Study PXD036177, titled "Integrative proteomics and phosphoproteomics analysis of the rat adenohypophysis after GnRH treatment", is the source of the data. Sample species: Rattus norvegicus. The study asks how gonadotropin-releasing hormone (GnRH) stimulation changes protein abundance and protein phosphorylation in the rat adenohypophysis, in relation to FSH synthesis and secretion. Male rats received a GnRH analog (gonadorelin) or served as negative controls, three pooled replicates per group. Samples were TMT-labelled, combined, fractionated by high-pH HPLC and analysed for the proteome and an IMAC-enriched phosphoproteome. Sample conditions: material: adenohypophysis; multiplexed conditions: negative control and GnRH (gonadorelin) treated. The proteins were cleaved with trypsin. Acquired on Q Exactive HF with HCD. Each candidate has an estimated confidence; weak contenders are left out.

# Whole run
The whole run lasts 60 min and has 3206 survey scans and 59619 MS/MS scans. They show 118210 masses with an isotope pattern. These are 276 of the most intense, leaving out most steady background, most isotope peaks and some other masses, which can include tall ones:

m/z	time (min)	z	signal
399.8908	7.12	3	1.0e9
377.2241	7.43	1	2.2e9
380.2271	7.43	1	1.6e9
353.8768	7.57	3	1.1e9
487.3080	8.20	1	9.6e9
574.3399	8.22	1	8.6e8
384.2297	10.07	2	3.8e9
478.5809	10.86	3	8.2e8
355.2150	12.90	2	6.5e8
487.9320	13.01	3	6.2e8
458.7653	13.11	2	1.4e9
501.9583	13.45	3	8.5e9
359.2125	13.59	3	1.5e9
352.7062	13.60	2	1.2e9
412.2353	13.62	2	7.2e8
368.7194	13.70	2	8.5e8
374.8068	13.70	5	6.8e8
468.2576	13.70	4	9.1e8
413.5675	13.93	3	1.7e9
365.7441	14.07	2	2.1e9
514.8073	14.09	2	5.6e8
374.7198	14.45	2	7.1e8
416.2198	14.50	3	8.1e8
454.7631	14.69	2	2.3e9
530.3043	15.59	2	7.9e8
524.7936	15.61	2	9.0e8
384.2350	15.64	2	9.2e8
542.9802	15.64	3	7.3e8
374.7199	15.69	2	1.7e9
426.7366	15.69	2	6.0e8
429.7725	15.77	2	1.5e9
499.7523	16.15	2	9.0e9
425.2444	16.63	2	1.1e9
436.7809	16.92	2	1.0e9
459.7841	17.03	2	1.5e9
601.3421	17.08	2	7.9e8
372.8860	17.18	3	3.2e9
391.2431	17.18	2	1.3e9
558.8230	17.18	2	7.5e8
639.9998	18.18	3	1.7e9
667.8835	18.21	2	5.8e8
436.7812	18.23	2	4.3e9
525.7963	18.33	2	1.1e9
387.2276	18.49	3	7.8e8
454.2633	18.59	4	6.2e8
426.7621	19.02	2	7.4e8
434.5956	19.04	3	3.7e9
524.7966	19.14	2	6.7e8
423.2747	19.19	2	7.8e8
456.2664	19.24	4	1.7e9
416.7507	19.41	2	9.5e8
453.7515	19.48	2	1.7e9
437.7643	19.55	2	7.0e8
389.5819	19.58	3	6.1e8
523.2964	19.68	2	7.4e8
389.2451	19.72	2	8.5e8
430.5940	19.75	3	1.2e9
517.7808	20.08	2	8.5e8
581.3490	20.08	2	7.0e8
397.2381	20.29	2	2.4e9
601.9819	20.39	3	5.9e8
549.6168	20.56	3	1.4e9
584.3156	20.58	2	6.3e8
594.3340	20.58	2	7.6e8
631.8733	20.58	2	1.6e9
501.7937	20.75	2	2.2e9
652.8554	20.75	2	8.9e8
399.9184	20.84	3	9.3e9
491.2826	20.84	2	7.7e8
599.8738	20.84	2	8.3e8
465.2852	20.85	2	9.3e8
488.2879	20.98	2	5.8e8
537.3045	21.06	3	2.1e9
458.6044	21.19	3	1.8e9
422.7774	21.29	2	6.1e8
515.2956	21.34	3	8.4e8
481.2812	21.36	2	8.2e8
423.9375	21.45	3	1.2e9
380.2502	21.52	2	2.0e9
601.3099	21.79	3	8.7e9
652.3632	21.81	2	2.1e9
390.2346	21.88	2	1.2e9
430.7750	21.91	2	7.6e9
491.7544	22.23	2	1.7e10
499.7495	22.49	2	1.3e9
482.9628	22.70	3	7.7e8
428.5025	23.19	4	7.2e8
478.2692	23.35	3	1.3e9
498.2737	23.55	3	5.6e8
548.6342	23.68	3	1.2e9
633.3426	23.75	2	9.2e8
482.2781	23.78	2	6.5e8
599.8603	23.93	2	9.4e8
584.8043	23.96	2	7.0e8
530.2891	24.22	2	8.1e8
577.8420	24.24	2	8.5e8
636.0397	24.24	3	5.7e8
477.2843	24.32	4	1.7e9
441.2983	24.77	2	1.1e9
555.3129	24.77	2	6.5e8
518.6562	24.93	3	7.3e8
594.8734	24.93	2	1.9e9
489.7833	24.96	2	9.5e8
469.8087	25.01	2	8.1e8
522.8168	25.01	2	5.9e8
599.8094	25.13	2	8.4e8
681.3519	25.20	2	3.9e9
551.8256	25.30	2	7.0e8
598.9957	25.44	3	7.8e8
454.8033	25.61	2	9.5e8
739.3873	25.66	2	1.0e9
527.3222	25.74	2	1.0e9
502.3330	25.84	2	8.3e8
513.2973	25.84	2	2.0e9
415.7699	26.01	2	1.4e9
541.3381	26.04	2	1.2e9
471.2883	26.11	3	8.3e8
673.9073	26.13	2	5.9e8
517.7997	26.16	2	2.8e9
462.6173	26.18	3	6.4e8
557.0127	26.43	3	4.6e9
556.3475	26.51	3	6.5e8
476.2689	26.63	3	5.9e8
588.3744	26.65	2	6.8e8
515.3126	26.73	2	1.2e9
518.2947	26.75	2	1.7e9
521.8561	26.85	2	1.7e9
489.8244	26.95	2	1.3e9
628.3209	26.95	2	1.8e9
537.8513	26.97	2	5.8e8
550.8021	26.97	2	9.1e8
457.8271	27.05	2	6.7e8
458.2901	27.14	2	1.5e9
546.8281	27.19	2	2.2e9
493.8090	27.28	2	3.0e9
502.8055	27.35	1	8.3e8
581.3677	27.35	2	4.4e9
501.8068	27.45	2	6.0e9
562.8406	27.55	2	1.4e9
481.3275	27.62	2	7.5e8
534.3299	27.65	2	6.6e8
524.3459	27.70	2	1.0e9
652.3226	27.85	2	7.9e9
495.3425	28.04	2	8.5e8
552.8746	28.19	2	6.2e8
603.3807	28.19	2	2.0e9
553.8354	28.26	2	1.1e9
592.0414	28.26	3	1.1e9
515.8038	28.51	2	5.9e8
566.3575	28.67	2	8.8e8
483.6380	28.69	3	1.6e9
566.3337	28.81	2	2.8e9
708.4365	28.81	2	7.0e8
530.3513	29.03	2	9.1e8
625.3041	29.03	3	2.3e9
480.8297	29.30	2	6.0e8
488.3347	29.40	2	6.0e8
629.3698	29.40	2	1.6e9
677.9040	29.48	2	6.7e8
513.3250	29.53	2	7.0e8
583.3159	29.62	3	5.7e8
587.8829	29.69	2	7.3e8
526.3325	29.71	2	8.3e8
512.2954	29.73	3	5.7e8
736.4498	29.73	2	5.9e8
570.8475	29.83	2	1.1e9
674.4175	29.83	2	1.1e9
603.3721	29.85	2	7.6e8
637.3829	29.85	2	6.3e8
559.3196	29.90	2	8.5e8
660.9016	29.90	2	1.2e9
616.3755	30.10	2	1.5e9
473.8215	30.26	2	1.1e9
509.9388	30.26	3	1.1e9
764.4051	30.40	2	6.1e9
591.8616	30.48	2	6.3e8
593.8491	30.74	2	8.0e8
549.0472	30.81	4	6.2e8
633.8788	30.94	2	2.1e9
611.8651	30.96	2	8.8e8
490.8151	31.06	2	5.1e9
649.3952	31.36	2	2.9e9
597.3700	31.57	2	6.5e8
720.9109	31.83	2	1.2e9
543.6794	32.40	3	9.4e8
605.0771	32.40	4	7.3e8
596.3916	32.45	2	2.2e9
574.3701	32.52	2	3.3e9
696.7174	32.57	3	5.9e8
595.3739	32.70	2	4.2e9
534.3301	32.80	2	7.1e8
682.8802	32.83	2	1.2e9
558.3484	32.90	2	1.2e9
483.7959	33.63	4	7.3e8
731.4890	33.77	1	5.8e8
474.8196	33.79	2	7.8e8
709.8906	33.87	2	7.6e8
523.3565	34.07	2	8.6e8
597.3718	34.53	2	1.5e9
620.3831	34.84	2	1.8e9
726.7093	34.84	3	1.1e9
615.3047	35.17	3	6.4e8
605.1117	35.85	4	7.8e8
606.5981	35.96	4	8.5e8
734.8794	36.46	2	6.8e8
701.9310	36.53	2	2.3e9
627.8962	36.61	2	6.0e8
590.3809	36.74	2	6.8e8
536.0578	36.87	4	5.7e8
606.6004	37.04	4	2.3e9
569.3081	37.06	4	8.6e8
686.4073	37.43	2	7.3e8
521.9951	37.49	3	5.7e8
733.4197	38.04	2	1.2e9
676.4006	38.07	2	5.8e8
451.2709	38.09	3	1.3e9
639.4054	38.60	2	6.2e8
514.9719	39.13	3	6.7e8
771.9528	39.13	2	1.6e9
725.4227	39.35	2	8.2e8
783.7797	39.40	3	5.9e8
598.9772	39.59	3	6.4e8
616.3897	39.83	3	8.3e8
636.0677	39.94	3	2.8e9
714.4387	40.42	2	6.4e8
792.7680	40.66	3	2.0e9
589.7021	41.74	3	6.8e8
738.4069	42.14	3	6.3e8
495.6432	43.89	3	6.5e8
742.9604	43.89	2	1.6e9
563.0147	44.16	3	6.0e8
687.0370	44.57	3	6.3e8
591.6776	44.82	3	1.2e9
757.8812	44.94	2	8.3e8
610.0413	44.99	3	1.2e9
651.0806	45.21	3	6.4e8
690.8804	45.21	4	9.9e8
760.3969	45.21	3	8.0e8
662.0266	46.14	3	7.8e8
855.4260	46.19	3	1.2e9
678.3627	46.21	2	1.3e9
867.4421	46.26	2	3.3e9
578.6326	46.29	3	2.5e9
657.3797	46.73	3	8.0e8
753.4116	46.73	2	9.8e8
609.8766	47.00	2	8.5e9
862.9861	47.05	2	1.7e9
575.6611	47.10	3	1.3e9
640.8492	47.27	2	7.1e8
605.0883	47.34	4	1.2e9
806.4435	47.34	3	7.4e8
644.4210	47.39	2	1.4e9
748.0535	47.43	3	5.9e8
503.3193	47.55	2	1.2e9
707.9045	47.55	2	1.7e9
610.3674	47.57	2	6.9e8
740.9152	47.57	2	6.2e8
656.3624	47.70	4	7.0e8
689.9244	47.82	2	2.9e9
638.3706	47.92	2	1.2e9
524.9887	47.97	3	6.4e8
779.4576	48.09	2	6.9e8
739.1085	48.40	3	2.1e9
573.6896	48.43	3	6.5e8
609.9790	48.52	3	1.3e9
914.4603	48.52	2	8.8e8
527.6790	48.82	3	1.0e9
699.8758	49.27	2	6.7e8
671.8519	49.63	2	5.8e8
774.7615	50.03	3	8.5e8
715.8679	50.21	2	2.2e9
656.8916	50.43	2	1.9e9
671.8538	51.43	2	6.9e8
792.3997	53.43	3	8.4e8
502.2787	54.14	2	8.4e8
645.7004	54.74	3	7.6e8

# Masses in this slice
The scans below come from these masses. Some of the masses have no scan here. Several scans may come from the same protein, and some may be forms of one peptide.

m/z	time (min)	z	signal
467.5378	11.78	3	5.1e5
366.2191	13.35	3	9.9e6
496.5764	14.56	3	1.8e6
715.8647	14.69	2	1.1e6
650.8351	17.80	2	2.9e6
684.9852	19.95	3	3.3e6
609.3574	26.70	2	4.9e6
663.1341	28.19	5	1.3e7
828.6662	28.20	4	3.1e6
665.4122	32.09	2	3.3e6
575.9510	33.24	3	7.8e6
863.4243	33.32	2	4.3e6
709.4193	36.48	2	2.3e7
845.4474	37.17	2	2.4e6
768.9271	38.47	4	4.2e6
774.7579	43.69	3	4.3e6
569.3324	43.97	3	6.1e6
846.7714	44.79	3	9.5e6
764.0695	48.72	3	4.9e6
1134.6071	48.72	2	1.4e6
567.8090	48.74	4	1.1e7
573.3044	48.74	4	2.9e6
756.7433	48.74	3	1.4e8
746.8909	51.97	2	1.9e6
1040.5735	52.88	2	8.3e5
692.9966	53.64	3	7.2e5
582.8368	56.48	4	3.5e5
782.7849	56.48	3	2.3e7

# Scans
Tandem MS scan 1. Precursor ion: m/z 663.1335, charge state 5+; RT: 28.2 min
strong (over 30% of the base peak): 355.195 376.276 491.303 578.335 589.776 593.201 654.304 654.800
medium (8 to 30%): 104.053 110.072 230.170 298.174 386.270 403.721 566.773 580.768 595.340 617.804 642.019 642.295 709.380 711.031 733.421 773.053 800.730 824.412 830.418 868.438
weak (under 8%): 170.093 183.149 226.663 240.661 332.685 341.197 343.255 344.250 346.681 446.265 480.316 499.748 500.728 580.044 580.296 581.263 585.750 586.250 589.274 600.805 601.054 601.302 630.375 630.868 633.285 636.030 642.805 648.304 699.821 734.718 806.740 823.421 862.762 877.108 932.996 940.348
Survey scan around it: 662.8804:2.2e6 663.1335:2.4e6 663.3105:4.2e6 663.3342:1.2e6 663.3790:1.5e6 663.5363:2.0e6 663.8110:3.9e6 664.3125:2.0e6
Top hit: [TMT6plex]-LHDNPLTDENK[TMT6plex]EHEADTANMSDK[TMT6plex]
Reliability: 0.99
Alternative assignments: nothing close
From: N(alpha)-acetyltransferase 15, NatA auxiliary subunit (Naa15, D3ZD89)
Peak annotations:
104.053 → M immonium
110.072 → H immonium
230.170 → cleaved tag
240.661 → b2^2
298.174 → b3^2
343.255 → b1
346.681 → b4-NH3^2
355.195 → b4^2
376.276 → y1
403.721 → b5^2
480.316 → b2
491.303 → y2
578.335 → y3
595.340 → b3
709.380 → b4
711.031 → b14^3
734.718 → b15^3
773.053 → b16^3
806.740 → b17^3
823.421 → y5
830.418 → b18^3
868.438 → b19^3
932.996 → b12^2

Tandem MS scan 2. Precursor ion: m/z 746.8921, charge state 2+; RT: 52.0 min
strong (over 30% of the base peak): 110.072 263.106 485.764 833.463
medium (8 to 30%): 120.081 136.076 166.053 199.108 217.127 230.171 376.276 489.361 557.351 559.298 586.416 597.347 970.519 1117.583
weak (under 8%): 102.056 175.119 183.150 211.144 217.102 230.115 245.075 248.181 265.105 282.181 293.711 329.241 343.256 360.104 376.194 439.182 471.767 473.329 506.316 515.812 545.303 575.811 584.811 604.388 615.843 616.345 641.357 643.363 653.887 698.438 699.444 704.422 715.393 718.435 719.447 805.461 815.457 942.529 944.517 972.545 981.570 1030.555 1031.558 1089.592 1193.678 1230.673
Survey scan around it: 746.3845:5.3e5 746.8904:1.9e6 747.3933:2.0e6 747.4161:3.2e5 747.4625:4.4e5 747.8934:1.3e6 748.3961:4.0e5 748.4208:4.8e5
Top hit: [TMT6plex]-VLDFEHFLPM[Oxidation]
Reliability: 0.85
Alternative assignments: [TMT6plex]-VLDFEHFLP[Oxidation]M [0.15]
From: Myosin light polypeptide 6 (Myl6, Q64119)
Peak annotations (first sequence):
102.056 → E immonium
110.072 → H immonium
120.081 → F immonium
166.053 → y1
183.150 → int. LP-CO
199.108 → y2-CH4SO
211.144 → int. LP
230.171 → cleaved tag
263.106 → y2
329.241 → b1
376.194 → y3
485.764 → b6^2
557.351 → b3
559.298 → b7^2
615.843 → b8^2
616.345 → b8^2 13C
704.422 → b4
815.457 → b5-H2O
833.463 → b5
942.529 → a6
970.519 → b6
1089.592 → a7
1117.583 → b7
1230.673 → b8

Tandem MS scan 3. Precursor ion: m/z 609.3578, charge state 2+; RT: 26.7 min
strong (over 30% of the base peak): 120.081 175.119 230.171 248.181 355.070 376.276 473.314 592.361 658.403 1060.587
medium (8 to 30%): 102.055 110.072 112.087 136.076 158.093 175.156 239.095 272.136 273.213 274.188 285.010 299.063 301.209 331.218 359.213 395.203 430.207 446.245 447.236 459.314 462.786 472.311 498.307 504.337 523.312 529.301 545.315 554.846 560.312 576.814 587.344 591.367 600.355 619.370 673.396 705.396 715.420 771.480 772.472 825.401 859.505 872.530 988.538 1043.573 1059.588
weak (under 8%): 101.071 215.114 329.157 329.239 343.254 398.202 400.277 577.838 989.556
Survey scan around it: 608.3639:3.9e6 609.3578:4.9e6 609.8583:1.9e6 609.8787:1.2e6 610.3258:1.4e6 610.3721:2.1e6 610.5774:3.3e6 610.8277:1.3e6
Top hit: [TMT6plex]-ESVLITGGGR
Reliability: 0.99
Alternative assignments: nothing close
From: Dehydrogenase/reductase 3 (Dhrs3, A0ABZ3NNF2)
Peak annotations:
102.055 → E immonium
112.087 → R-NH3 immonium
158.093 → y1-NH3
175.119 → y1
215.114 → y2-NH3
230.171 → cleaved tag
272.136 → y3-NH3
329.157 → y4-NH3
331.218 → a1
359.213 → b1
430.207 → y5-NH3
446.245 → b2
447.236 → y5
545.315 → b3
560.312 → y6
600.355 → precursor-H2O^2
658.403 → b4
673.396 → y7
771.480 → b5
772.472 → y8
859.505 → y9
872.530 → b6
1043.573 → b9

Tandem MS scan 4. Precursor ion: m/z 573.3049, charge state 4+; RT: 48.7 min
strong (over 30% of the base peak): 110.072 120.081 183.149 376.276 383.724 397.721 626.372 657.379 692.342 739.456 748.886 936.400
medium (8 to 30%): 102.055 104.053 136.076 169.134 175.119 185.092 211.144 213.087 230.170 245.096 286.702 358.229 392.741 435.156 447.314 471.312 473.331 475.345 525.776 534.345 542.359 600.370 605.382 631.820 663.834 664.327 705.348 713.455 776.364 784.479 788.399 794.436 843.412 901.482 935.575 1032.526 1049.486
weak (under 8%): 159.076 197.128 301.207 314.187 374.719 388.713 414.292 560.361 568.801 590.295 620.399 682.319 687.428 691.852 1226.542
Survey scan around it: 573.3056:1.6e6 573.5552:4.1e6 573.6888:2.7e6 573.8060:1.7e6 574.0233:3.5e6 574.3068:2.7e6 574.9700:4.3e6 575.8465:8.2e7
Top hit: [TMT6plex]-QLADHLGFEFFEASAK[TMT6plex] plus a sodium ion in place of a proton (+21.982 Da), site not determined
Reliability: 0.90
Alternative assignments: nothing close
From: Ras-related protein Rab-3A (Rab3a, P63012)
Peak annotations:
102.055 → E immonium
110.072 → H immonium
120.081 → F immonium
159.076 → int. AS
230.170 → cleaved tag
358.229 → b1
376.276 → y1
388.713 → b5-H2O^2
397.721 → b5^2
447.314 → y2
471.312 → b2
534.345 → y3
568.801 → precursor-H2O^4
590.295 → y8^2
605.382 → y4
631.820 → b9^2
657.379 → b4
663.834 → y9^2
692.342 → y10^2
705.348 → b10^2
748.886 → y11^2
794.436 → b5
843.412 → b12^2

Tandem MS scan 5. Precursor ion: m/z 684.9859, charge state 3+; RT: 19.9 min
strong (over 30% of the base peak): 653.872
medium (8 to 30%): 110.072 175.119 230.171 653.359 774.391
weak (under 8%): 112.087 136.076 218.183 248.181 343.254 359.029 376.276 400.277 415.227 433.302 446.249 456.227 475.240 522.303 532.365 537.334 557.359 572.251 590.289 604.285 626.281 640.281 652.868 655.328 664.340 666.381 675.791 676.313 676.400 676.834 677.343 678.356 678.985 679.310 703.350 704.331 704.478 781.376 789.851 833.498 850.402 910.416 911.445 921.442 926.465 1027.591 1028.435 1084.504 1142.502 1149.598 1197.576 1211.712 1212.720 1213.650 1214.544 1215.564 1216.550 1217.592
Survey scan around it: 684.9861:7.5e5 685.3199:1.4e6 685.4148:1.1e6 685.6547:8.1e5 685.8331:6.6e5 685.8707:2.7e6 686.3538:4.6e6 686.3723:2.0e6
Top hit: [TMT6plex]-YFDGSGGN[Deamidated]NHAVEHYR
Reliability: 0.55
Alternative assignments: [TMT6plex]-YFDGSGGNN[Deamidated]HAVEHYR [0.40]
From: Ubiquitin carboxyl-terminal hydrolase (Usp5, A6ILL7)
Peak annotations (first sequence):
110.072 → H immonium
112.087 → R-NH3 immonium
136.076 → Y immonium
175.119 → y1
230.171 → cleaved tag
456.227 → y7^2
475.240 → y3
604.285 → y4
640.281 → b10^2
655.328 → b3
675.791 → b11^2
678.985 → precursor-H2O^3
679.310 → precursor-NH3^3
703.350 → y5
774.391 → y6
781.376 → b5-H2O
789.851 → b13^2
911.445 → y7
1028.435 → b8
1142.502 → b9

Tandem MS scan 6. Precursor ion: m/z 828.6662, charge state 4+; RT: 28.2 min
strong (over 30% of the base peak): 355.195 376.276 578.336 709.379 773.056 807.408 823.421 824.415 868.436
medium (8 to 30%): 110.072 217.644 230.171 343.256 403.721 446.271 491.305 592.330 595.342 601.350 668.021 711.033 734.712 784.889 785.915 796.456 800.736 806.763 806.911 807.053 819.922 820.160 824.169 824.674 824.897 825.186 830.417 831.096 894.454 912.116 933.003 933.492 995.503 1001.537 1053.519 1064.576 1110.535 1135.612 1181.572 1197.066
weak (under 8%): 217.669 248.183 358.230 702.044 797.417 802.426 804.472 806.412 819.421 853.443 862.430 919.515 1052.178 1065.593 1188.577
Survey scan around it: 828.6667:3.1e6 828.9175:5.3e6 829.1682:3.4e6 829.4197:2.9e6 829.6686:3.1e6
Same neutral mass as scan 1, at another charge and at about the same time. The peaks in common include that scan's b15^3, b16^3, b18^3, b19^3, y1, y2, y3 and y5.
Top hit: [TMT6plex]-LHDNPLTDENK[TMT6plex]EHEADTANMSDK[TMT6plex]
Reliability: 0.99
Alternative assignments: nothing close
From: N(alpha)-acetyltransferase 15, NatA auxiliary subunit (Naa15, D3ZD89)
Peak annotations:
110.072 → H immonium
230.171 → cleaved tag
343.256 → b1
355.195 → b4^2
376.276 → y1
403.721 → b5^2
491.305 → y2
578.336 → y3
595.342 → b3
601.350 → int. ENK[TMT6plex]
668.021 → b13^3
709.379 → b4
711.033 → b14^3
734.712 → b15^3
773.056 → b16^3
823.421 → y5
824.169 → precursor-H2O^4
824.415 → precursor-NH3^4
830.417 → b18^3
868.436 → b19^3
894.454 → y6
912.116 → b20^3
919.515 → b6
933.003 → b12^2
995.503 → y7
1001.537 → b13^2
1110.535 → y8
1135.612 → b8
1181.572 → y9
1197.066 → y17^2

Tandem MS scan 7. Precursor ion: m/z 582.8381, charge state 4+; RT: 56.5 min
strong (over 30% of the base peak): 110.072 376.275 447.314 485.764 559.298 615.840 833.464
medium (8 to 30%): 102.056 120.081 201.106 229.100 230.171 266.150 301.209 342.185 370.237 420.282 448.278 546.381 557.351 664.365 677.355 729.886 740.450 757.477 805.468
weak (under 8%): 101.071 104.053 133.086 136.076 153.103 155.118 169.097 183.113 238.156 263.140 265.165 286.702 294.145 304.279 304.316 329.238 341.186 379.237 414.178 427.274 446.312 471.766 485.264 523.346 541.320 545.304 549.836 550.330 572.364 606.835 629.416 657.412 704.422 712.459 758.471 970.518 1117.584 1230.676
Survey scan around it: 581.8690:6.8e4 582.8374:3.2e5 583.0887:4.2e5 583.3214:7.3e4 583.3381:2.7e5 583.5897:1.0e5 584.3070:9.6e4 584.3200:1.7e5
Compared with scan 2, this peptide measures about 835.55 Da heavier. Recurring here: that scan's b4, b5, b6, b6^2, b7, b7^2, b8 and b8^2.
Top hit: [TMT6plex]-VLDFEHFLPMLQT[Dehydrated]VAK[TMT6plex]
Reliability: 0.90
Alternative assignments: nothing close
From: Myosin light polypeptide 6 (Myl6, Q64119)
Peak annotations:
101.071 → Q immonium
102.056 → E immonium
104.053 → M immonium
110.072 → H immonium
120.081 → F immonium
155.118 → int. T[Dehydrated]V-CO
183.113 → int. T[Dehydrated]V
201.106 → int. PM-CO
229.100 → int. PM
230.171 → cleaved tag
329.238 → b1
342.185 → int. LPM
370.237 → y5-H2O^2
376.275 → y1
379.237 → y5^2
414.178 → int. FEH
427.274 → y6-NH3^2
447.314 → y2
485.764 → b6^2
541.320 → y8-NH3^2
546.381 → y3
549.836 → y8^2
557.351 → b3
559.298 → b7^2
606.835 → b8-H2O^2
615.840 → b8^2
629.416 → y4
664.365 → b9^2
704.422 → b4
729.886 → b10^2
740.450 → y5-NH3
757.477 → y5
805.468 → a5
833.464 → b5
970.518 → b6
1117.584 → b7
1230.676 → b8

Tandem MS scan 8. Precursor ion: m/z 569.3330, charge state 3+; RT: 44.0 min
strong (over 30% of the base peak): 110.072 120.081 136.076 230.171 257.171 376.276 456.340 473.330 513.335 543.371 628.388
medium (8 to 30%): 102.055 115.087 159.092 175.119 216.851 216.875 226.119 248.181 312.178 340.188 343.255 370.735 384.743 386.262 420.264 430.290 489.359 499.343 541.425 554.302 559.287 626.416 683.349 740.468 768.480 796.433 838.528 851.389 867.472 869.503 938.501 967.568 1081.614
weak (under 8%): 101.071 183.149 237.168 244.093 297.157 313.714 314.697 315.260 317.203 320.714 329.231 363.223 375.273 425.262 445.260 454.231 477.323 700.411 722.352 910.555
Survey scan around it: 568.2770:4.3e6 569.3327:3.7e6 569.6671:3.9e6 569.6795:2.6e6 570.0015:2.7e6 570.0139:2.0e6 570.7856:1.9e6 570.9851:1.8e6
Top hit: [TMT6plex]-SILPQAALEEIHR
Reliability: 0.99
Alternative assignments: nothing close
From: Dehydrogenase/reductase 3 (Dhrs3, A0ABZ3NNF2)
Peak annotations:
101.071 → Q immonium
102.055 → E immonium
110.072 → H immonium
175.119 → y1
230.171 → cleaved tag
297.157 → int. PQA
312.178 → y2
317.203 → b1
425.262 → y3
430.290 → b2
543.371 → b3
554.302 → y4
683.349 → y5
768.480 → b5
796.433 → y6
867.472 → y7
910.555 → b7
938.501 → y8

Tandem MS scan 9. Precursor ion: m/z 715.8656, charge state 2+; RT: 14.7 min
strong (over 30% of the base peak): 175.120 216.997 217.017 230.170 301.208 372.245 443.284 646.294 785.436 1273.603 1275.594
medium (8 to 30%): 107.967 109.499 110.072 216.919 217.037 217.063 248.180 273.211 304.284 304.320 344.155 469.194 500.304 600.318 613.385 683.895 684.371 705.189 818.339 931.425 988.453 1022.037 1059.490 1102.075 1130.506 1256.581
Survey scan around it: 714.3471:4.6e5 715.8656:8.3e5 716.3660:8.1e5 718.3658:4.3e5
Top hit: [TMT6plex]-AAAGLGDGGGGGGER
Reliability: 0.99
Alternative assignments: nothing close
From: RUN and FYVE domain-containing protein 1 (Rufy1, F1LR42)
Peak annotations:
175.120 → y1
230.170 → cleaved tag
273.211 → a1
301.208 → b1
344.155 → y3-NH3
372.245 → b2
443.284 → b3
500.304 → b4
613.385 → b5
646.294 → y8
785.436 → b7
818.339 → y10
931.425 → y11
988.453 → y12
1059.490 → y13
1130.506 → y14

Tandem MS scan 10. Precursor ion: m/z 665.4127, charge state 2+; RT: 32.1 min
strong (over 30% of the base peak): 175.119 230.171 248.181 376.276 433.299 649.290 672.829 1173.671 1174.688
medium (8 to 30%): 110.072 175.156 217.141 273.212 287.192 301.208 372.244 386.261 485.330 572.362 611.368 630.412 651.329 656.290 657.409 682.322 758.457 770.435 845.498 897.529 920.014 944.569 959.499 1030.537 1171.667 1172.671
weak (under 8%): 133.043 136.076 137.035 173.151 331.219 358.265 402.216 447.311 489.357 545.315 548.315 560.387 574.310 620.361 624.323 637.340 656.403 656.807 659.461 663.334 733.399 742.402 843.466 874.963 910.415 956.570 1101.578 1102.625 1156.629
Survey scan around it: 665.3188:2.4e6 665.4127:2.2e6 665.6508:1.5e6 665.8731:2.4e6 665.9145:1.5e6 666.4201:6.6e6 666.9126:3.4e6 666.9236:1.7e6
Top hit: [TMT6plex]-GVVSPIDGK[TMT6plex]
Reliability: 0.99
Alternative assignments: nothing close
From: Zinc finger FYVE domain-containing protein (Zfyve9, A6JYW0)
Peak annotations:
230.171 → cleaved tag
287.192 → b1
358.265 → a2
376.276 → y1
386.261 → b2
433.299 → y2
485.330 → b3
572.362 → b4
656.403 → precursor-H2O^2
758.457 → y5
845.498 → y6
897.529 → b7
944.569 → y7

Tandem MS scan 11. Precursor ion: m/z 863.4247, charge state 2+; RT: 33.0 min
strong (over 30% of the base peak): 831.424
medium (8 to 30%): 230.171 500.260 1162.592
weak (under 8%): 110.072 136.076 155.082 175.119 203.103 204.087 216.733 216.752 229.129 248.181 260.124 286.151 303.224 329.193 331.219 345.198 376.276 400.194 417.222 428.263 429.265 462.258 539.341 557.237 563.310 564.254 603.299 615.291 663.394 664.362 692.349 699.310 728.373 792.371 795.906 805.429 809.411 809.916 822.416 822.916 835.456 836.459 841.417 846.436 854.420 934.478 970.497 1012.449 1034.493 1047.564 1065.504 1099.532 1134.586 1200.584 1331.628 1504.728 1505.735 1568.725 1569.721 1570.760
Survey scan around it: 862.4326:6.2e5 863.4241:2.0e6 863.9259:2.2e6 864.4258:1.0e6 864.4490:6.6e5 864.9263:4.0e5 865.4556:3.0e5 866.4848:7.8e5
Top hit: [TMT6plex]-TMTELEIDM[Oxidation]NQR
Reliability: 0.99
Alternative assignments: nothing close
From: Ubiquitin carboxyl-terminal hydrolase (Usp5, A6ILL7)
Peak annotations:
175.119 → y1
230.171 → cleaved tag
286.151 → y2-NH3
303.224 → a1
331.219 → b1
400.194 → y3-NH3
417.222 → y3
462.258 → b2
500.260 → y4-CH4SO
563.310 → b3
564.254 → y4
692.349 → b4
728.373 → y6-CH4SO
792.371 → y6
805.429 → b5
831.424 → precursor-CH4SO^2
854.420 → precursor-H2O^2
934.478 → b6
970.497 → y8-CH4SO
1034.493 → y8
1047.564 → b7
1162.592 → b8
1200.584 → y10-CH4SO
1331.628 → y11-CH4SO

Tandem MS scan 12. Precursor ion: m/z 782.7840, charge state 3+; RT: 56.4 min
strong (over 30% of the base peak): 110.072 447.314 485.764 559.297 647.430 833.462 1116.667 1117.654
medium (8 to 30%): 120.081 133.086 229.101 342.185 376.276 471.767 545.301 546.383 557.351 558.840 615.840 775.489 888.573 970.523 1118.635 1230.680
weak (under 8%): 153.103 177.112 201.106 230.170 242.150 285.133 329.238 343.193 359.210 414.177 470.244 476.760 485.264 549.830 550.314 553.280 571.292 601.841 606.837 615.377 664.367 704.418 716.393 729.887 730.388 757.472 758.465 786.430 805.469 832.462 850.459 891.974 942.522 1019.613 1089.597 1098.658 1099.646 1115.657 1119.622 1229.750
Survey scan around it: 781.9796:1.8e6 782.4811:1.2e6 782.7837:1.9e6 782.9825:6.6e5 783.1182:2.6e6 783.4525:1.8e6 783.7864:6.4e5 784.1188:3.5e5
Relative to scan 7, this peptide measures about 18.01 Da heavier. Recurring here: that scan's b7^2, b8, b8^2, b9^2, b10^2, y1, y2 and y3. Moved by the same mass, divided by the ion's charge: that scan's y4 to 647.430, y5 to 775.489, y8^2 to 558.840.
Top hit: [TMT6plex]-VLDFEHFLPMLQTVAK[TMT6plex]
Reliability: 0.99
Alternative assignments: nothing close
From: Myosin light polypeptide 6 (Myl6, Q64119)
Peak annotations:
110.072 → H immonium
120.081 → F immonium
201.106 → int. PM-CO
229.101 → int. PM
230.170 → cleaved tag
242.150 → int. LQ
285.133 → int. HF
329.238 → b1
342.185 → int. LPM
376.276 → y1
414.177 → int. FEH
447.314 → y2
470.244 → int. PMLQ
476.760 → b6-H2O^2
485.764 → b6^2
546.383 → y3
549.830 → y8-H2O^2
557.351 → b3
558.840 → y8^2
559.297 → b7^2
571.292 → int. PMLQT
606.837 → b8-H2O^2
615.377 → y9^2
615.840 → b8^2
647.430 → y4
664.367 → b9^2
704.418 → b4
729.887 → b10^2
730.388 → b10^2 13C
757.472 → y5-H2O
758.465 → y5-NH3
775.489 → y5
786.430 → b11^2
805.469 → a5
833.462 → b5
850.459 → b12^2
888.573 → y6
891.974 → b13-H2O^2
942.522 → a6
970.523 → b6
1019.613 → y7
1098.658 → y8-H2O
1099.646 → y8-NH3
1116.667 → y8
1229.750 → y9
1230.680 → b8

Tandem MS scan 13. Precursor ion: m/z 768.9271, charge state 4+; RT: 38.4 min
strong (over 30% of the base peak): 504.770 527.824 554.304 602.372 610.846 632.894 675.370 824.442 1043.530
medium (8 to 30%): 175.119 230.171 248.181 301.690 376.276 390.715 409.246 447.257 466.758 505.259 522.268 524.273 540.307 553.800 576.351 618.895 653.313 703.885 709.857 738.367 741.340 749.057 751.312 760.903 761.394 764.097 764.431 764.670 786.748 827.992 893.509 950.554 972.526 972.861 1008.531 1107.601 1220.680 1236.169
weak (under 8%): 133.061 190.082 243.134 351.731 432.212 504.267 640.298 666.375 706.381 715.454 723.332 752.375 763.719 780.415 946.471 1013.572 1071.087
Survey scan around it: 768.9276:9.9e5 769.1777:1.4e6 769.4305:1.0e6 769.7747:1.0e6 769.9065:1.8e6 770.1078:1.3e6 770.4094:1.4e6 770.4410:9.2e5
Top hit: [TMT6plex]-K[TMT6plex]DDDDEEIGGPK[TMT6plex]EELIPEK[TMT6plex]
Reliability: 0.99
Alternative assignments: nothing close
From: N(alpha)-acetyltransferase 15, NatA auxiliary subunit (Naa15, D3ZD89)
Peak annotations:
230.171 → cleaved tag
301.690 → y3^2
351.731 → b2^2
376.276 → y1
409.246 → b3^2
466.758 → b4^2
524.273 → b5^2
602.372 → y3
653.313 → b7^2
709.857 → b8^2
715.454 → y4
738.367 → b9^2
749.057 → b14^3
764.670 → precursor-NH3^4
786.748 → b15^3
824.442 → b16^3
827.992 → y11^2
1013.572 → y14^2
1071.087 → y15^2
1236.169 → b16^2

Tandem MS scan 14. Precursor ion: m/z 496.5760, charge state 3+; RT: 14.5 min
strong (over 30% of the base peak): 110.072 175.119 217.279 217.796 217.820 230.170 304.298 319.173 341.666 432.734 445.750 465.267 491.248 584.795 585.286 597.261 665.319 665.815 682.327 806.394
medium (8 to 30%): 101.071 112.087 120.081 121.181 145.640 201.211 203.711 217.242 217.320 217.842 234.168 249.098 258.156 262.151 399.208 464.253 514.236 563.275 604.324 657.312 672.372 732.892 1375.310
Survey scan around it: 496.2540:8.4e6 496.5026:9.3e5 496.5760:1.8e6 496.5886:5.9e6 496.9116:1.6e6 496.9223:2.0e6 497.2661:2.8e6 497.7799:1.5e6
Top hit: [TMT6plex]-TC[Carbamidomethyl]LSDPADHSR
Reliability: 0.95
Alternative assignments: nothing close
From: Zinc finger FYVE domain-containing protein (Zfyve9, A6JYW0)
Peak annotations:
110.072 → H immonium
112.087 → R-NH3 immonium
175.119 → y1
230.170 → cleaved tag
262.151 → y2
341.666 → y6^2
399.208 → y3
491.248 → b2
514.236 → y4
604.324 → b3
682.327 → y6
806.394 → b5

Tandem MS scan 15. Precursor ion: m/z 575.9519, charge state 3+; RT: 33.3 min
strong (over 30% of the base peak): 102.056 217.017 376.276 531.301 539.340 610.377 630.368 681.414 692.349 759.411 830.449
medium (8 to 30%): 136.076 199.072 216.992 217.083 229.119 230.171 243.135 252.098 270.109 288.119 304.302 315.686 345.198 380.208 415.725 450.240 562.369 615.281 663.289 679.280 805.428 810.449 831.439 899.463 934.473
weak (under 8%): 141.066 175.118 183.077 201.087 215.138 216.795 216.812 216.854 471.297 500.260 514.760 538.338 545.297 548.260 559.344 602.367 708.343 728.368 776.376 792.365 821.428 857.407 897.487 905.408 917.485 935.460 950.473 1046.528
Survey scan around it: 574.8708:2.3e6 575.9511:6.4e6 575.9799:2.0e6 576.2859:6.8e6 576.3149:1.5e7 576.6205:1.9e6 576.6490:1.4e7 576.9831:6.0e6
Top hit: [TMT6plex]-TM[Oxidation]TELEIDMNQR
Reliability: 0.75
Alternative assignments: [TMT6plex]-TMTELEIDM[Oxidation]NQR [0.15]
From: Ubiquitin carboxyl-terminal hydrolase (Usp5, A6ILL7)
Peak annotations (first sequence):
102.056 → E immonium
175.118 → y1
230.171 → cleaved tag
548.260 → y4
663.289 → y5
708.343 → b4
776.376 → y6
821.428 → b5
905.408 → y7
950.473 → b6

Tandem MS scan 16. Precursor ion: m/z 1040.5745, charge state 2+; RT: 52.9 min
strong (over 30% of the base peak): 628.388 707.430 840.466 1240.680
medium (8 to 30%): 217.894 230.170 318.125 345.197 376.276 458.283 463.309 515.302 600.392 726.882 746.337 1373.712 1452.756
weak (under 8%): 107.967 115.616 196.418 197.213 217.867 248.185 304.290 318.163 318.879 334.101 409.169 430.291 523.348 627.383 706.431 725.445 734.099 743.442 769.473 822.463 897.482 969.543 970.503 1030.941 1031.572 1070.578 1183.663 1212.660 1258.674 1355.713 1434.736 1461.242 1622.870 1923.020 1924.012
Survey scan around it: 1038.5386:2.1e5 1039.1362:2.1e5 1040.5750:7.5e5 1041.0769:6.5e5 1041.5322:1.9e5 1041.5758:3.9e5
Top hit: unidentified

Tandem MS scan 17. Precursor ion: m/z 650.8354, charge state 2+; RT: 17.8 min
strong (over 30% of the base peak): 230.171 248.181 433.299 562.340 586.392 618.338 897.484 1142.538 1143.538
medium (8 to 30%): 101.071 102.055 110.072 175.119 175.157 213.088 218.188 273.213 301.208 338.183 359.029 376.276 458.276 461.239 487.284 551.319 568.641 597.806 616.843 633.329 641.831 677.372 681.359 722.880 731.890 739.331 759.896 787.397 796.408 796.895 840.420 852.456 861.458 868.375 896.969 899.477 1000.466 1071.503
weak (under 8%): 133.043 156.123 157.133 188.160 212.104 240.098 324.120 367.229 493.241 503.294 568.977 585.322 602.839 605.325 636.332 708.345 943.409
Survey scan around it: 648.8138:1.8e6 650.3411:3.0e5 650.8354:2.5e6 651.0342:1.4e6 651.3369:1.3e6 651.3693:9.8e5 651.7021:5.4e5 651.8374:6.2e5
Top hit: [TMT6plex]-AC[Carbamidomethyl]YDEGK[TMT6plex]
Reliability: 0.99
Alternative assignments: nothing close
From: UDP-glucuronic acid decarboxylase 1 (Uxs1, Q5PQX0)
Peak annotations:
102.055 → E immonium
133.043 → C(cam) immonium
230.171 → cleaved tag
273.213 → a1
301.208 → b1
376.276 → y1
433.299 → y2
461.239 → b2
562.340 → y3
641.831 → precursor-H2O^2
677.372 → y4
739.331 → b4
868.375 → b5
1000.466 → y6

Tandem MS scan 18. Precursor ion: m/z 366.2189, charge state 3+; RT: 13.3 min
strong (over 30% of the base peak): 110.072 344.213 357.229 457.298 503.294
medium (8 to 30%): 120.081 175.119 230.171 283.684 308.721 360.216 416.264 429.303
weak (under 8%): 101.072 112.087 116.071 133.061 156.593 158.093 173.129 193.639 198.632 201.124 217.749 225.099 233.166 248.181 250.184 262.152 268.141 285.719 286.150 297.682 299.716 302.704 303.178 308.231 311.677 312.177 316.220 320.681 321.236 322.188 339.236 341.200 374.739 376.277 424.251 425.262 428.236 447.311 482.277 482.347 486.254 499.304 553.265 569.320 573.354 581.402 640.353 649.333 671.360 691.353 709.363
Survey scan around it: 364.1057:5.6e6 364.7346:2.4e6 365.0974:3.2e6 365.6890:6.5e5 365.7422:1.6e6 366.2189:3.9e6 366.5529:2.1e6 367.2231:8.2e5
Top hit: [TMT6plex]-NIHSLQR
Reliability: 0.99
Alternative assignments: nothing close
From: Coiled-coil domain containing 49 (Predicted) (Cwc25, A6HIM6)
Peak annotations:
101.072 → Q immonium
110.072 → H immonium
112.087 → R-NH3 immonium
158.093 → y1-NH3
173.129 → int. SL-CO
175.119 → y1
201.124 → int. SL
225.099 → int. HS
230.171 → cleaved tag
286.150 → y2-NH3
297.682 → b3^2
303.178 → y2
311.677 → y5-H2O^2
316.220 → a1
320.681 → y5^2
341.200 → b4^2
344.213 → b1
360.216 → precursor-H2O^3
416.264 → y3
429.303 → a2
457.298 → b2
503.294 → y4
640.353 → y5

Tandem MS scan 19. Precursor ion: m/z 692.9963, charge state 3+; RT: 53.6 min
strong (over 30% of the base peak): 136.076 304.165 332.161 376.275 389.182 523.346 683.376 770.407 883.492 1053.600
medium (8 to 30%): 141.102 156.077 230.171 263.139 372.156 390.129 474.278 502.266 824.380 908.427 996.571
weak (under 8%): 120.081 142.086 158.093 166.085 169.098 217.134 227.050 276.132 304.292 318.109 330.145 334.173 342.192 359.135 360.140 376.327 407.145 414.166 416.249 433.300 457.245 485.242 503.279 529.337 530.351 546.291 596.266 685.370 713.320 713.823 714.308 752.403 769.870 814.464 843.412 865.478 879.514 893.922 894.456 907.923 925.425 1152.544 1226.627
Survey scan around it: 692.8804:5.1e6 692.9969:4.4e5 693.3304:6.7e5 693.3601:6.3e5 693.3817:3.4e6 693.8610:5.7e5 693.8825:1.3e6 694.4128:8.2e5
Top hit: unidentified

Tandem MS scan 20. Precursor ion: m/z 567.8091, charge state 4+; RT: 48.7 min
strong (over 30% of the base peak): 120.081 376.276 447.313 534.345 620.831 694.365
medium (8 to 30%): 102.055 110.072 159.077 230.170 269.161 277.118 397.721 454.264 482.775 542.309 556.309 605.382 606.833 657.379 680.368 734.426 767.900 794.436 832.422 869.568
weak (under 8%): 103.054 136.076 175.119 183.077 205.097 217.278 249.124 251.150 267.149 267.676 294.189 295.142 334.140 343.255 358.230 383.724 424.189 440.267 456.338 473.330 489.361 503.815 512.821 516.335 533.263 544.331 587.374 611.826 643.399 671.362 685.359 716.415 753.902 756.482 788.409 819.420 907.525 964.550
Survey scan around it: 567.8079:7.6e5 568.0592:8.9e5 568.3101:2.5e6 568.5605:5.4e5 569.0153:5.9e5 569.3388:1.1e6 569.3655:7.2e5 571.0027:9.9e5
Against scan 4, this peptide measures about 21.98 Da lighter. Recurring here: that scan's b1, b4, b5, b5^2, y1, y2, y3 and y4. Shifted by that mass, divided by the ion's charge: that scan's b9^2 to 620.831, b10^2 to 694.365, b12^2 to 832.422.
Top hit: [TMT6plex]-QLADHLGFEFFEASAK[TMT6plex]
Reliability: 0.99
Alternative assignments: nothing close
From: Ras-related protein Rab-3A (Rab3a, P63012)
Peak annotations:
102.055 → E immonium
110.072 → H immonium
120.081 → F immonium
159.077 → int. AS
205.097 → int. GF
230.170 → cleaved tag
249.124 → int. FE-CO
251.150 → int. HL
267.149 → int. FF-CO
267.676 → y3^2
277.118 → int. FE
294.189 → y4-H2O^2
295.142 → int. FF
334.140 → int. GFE
358.230 → b1
376.276 → y1
397.721 → b5^2
424.189 → int. FEF
447.313 → y2
454.264 → b6^2
482.775 → b7^2
516.335 → y3-H2O
534.345 → y3
556.309 → b8^2
587.374 → y4-H2O
605.382 → y4
611.826 → b9-H2O^2
620.831 → b9^2
657.379 → b4
685.359 → b10-H2O^2
694.365 → b10^2
716.415 → y5-H2O
734.426 → y5
767.900 → b11^2
794.436 → b5
832.422 → b12^2
907.525 → b6
964.550 → b7

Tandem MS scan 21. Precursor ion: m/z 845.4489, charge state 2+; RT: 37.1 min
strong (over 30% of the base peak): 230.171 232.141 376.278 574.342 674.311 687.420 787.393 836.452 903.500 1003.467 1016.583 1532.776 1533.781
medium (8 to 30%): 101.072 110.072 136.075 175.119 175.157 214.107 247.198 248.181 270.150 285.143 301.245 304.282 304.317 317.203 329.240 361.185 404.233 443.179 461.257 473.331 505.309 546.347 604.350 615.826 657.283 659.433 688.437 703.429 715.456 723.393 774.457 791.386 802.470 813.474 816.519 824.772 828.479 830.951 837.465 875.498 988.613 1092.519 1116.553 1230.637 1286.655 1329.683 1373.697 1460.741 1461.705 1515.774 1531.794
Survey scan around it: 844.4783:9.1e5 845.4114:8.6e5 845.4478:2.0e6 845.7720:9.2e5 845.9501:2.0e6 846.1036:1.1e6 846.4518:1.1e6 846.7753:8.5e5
Top hit: [TMT6plex]-SSGLISELPSEEGR
Reliability: 0.99
Alternative assignments: nothing close
From: Capping protein regulator and myosin 1 linker 1 (Carmil1, A0A8I6A2B1)
Peak annotations:
175.119 → y1
230.171 → cleaved tag
232.141 → y2
317.203 → b1
361.185 → y3
404.233 → b2
443.179 → int. PSEE
461.257 → b3
546.347 → a4
574.342 → b4
657.283 → y6-NH3
659.433 → a5
674.311 → y6
687.420 → b5
774.457 → b6
787.393 → y7
903.500 → b7
1003.467 → y9
1016.583 → b8
1116.553 → y10
1286.655 → y12
1373.697 → y13
1515.774 → b13

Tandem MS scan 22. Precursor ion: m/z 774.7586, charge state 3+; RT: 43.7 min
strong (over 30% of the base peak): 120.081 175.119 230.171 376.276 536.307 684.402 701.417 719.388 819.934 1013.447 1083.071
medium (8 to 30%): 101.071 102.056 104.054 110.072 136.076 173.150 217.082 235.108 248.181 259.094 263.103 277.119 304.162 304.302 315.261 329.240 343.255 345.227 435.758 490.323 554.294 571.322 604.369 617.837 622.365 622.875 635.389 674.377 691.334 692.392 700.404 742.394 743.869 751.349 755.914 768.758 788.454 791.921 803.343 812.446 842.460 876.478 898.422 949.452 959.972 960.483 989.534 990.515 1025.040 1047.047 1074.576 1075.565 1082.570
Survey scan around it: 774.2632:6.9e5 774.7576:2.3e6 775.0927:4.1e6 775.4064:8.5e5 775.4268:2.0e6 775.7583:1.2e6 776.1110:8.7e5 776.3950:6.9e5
Top hit: [TMT6plex]-LFNSVC[Carbamidomethyl]ESK[TMT6plex]DLPEAVR
Reliability: 0.99
Alternative assignments: nothing close
From: N(alpha)-acetyltransferase 15, NatA auxiliary subunit (Naa15, D3ZD89)
Peak annotations:
102.056 → E immonium
120.081 → F immonium
175.119 → y1
230.171 → cleaved tag
315.261 → a1
343.255 → b1
345.227 → y3
490.323 → b2
554.294 → y5-NH3
571.322 → y5
604.369 → b3
622.365 → y9^2
674.377 → b4-NH3
684.402 → y6
768.758 → precursor-H2O^3
819.934 → b10^2
876.478 → b11^2
989.534 → b13^2
990.515 → y15^2
1025.040 → b14^2
1074.576 → b15^2

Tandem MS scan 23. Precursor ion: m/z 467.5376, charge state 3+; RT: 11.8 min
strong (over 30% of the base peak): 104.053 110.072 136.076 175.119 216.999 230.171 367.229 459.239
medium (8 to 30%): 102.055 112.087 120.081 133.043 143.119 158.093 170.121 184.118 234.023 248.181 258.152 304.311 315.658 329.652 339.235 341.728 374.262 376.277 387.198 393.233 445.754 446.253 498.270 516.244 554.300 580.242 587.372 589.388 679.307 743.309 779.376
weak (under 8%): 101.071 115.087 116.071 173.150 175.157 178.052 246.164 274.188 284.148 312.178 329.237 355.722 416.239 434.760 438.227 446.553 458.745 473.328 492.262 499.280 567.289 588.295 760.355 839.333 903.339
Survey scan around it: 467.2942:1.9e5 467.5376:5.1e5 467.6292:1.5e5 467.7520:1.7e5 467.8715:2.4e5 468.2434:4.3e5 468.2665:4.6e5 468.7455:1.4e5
Top hit: [TMT6plex]-HMC[Carbamidomethyl]YEM[Oxidation]ER
Reliability: 0.98
Alternative assignments: nothing close
From: Sodium leak channel NALCN (Nalcn, Q6Q760)
Peak annotations:
102.055 → E immonium
104.053 → M immonium
110.072 → H immonium
112.087 → R-NH3 immonium
133.043 → C(cam) immonium
136.076 → Y immonium
158.093 → y1-NH3
175.119 → y1
184.118 → b1^2
230.171 → cleaved tag
329.652 → b3^2
339.235 → a1
367.229 → b1
387.198 → y3-CH4SO
498.270 → b2
516.244 → y4-CH4SO
580.242 → y4
679.307 → y5-CH4SO
743.309 → y5
839.333 → y6-CH4SO
903.339 → y6

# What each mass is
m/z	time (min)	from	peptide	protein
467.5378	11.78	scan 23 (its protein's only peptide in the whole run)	[TMT6plex]-HMC[Carbamidomethyl]YEM[Oxidation]ER	Nalcn (rests on one peptide)
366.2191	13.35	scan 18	[TMT6plex]-NIHSLQR	Cwc25
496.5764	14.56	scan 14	[TMT6plex]-TC[Carbamidomethyl]LSDPADHSR	Zfyve9
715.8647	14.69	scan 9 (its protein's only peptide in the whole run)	[TMT6plex]-AAAGLGDGGGGGGER	Rufy1 (rests on one peptide)
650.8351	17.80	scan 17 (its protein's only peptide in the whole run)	[TMT6plex]-AC[Carbamidomethyl]YDEGK[TMT6plex]	Uxs1 (rests on one peptide)
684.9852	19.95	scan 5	[TMT6plex]-YFDGSGGN[Deamidated]NHAVEHYR (site uncertain)	Usp5
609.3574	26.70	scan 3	[TMT6plex]-ESVLITGGGR	Dhrs3
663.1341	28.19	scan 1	[TMT6plex]-LHDNPLTDENK[TMT6plex]EHEADTANMSDK[TMT6plex]	Naa15
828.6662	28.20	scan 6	[TMT6plex]-LHDNPLTDENK[TMT6plex]EHEADTANMSDK[TMT6plex]	Naa15
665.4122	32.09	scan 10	[TMT6plex]-GVVSPIDGK[TMT6plex]	Zfyve9
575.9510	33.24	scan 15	[TMT6plex]-TM[Oxidation]TELEIDMNQR (site uncertain)	Usp5
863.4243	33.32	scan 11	[TMT6plex]-TMTELEIDM[Oxidation]NQR	Usp5
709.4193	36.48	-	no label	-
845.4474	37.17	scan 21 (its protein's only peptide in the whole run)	[TMT6plex]-SSGLISELPSEEGR	Carmil1 (rests on one peptide)
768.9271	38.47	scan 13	[TMT6plex]-K[TMT6plex]DDDDEEIGGPK[TMT6plex]EELIPEK[TMT6plex]	Naa15
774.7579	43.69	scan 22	[TMT6plex]-LFNSVC[Carbamidomethyl]ESK[TMT6plex]DLPEAVR	Naa15
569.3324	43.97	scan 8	[TMT6plex]-SILPQAALEEIHR	Dhrs3
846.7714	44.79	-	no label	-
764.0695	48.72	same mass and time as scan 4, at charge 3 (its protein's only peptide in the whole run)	[TMT6plex]-QLADHLGFEFFEASAK[TMT6plex] with a sodium ion in place of a proton (+21.982 Da) (unlocalised)	Rab3a (rests on one peptide)
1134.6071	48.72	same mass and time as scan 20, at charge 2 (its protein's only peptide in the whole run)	[TMT6plex]-QLADHLGFEFFEASAK[TMT6plex]	Rab3a (rests on one peptide)
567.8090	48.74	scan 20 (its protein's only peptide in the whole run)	[TMT6plex]-QLADHLGFEFFEASAK[TMT6plex]	Rab3a (rests on one peptide)
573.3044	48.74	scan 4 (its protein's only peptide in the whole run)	[TMT6plex]-QLADHLGFEFFEASAK[TMT6plex] and a sodium ion in place of a proton (+21.982 Da), position not fixed by the fragments	Rab3a (rests on one peptide)
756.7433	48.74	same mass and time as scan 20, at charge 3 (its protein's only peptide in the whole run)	[TMT6plex]-QLADHLGFEFFEASAK[TMT6plex]	Rab3a (rests on one peptide)
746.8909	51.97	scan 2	[TMT6plex]-VLDFEHFLPM[Oxidation] (site uncertain)	Myl6
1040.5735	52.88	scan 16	no label	-
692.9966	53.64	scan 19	no label	-
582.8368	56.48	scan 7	[TMT6plex]-VLDFEHFLPMLQT[Dehydrated]VAK[TMT6plex]	Myl6
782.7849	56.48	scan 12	[TMT6plex]-VLDFEHFLPMLQTVAK[TMT6plex]	Myl6

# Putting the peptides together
- Scans 1, 6, 13 and 22: 3 peptides of N(alpha)-acetyltransferase 15, NatA auxiliary subunit (Naa15, D3ZD89). These scans cover residues 568-590, 628-646 and 715-730 of its 865 residues.
- Scans 2, 7 and 12: 2 peptides of Myosin light polypeptide 6 (Myl6, Q64119). These scans cover residues 64-79 of its 151 residues.
- Scans 3 and 8: 2 peptides of Dehydrogenase/reductase 3 (Dhrs3, A0ABZ3NNF2). These scans cover residues 39-48 and 294-306 of its 321 residues.
- Scans 5, 11 and 15: 2 peptides of Ubiquitin carboxyl-terminal hydrolase (Usp5, A6ILL7). These scans cover residues 223-238 and 292-303 of its 858 residues.
- Scans 10 and 14: 2 peptides of Zinc finger FYVE domain-containing protein (Zfyve9, A6JYW0). These scans cover residues 1251-1259 and 1297-1307 of its 1398 residues.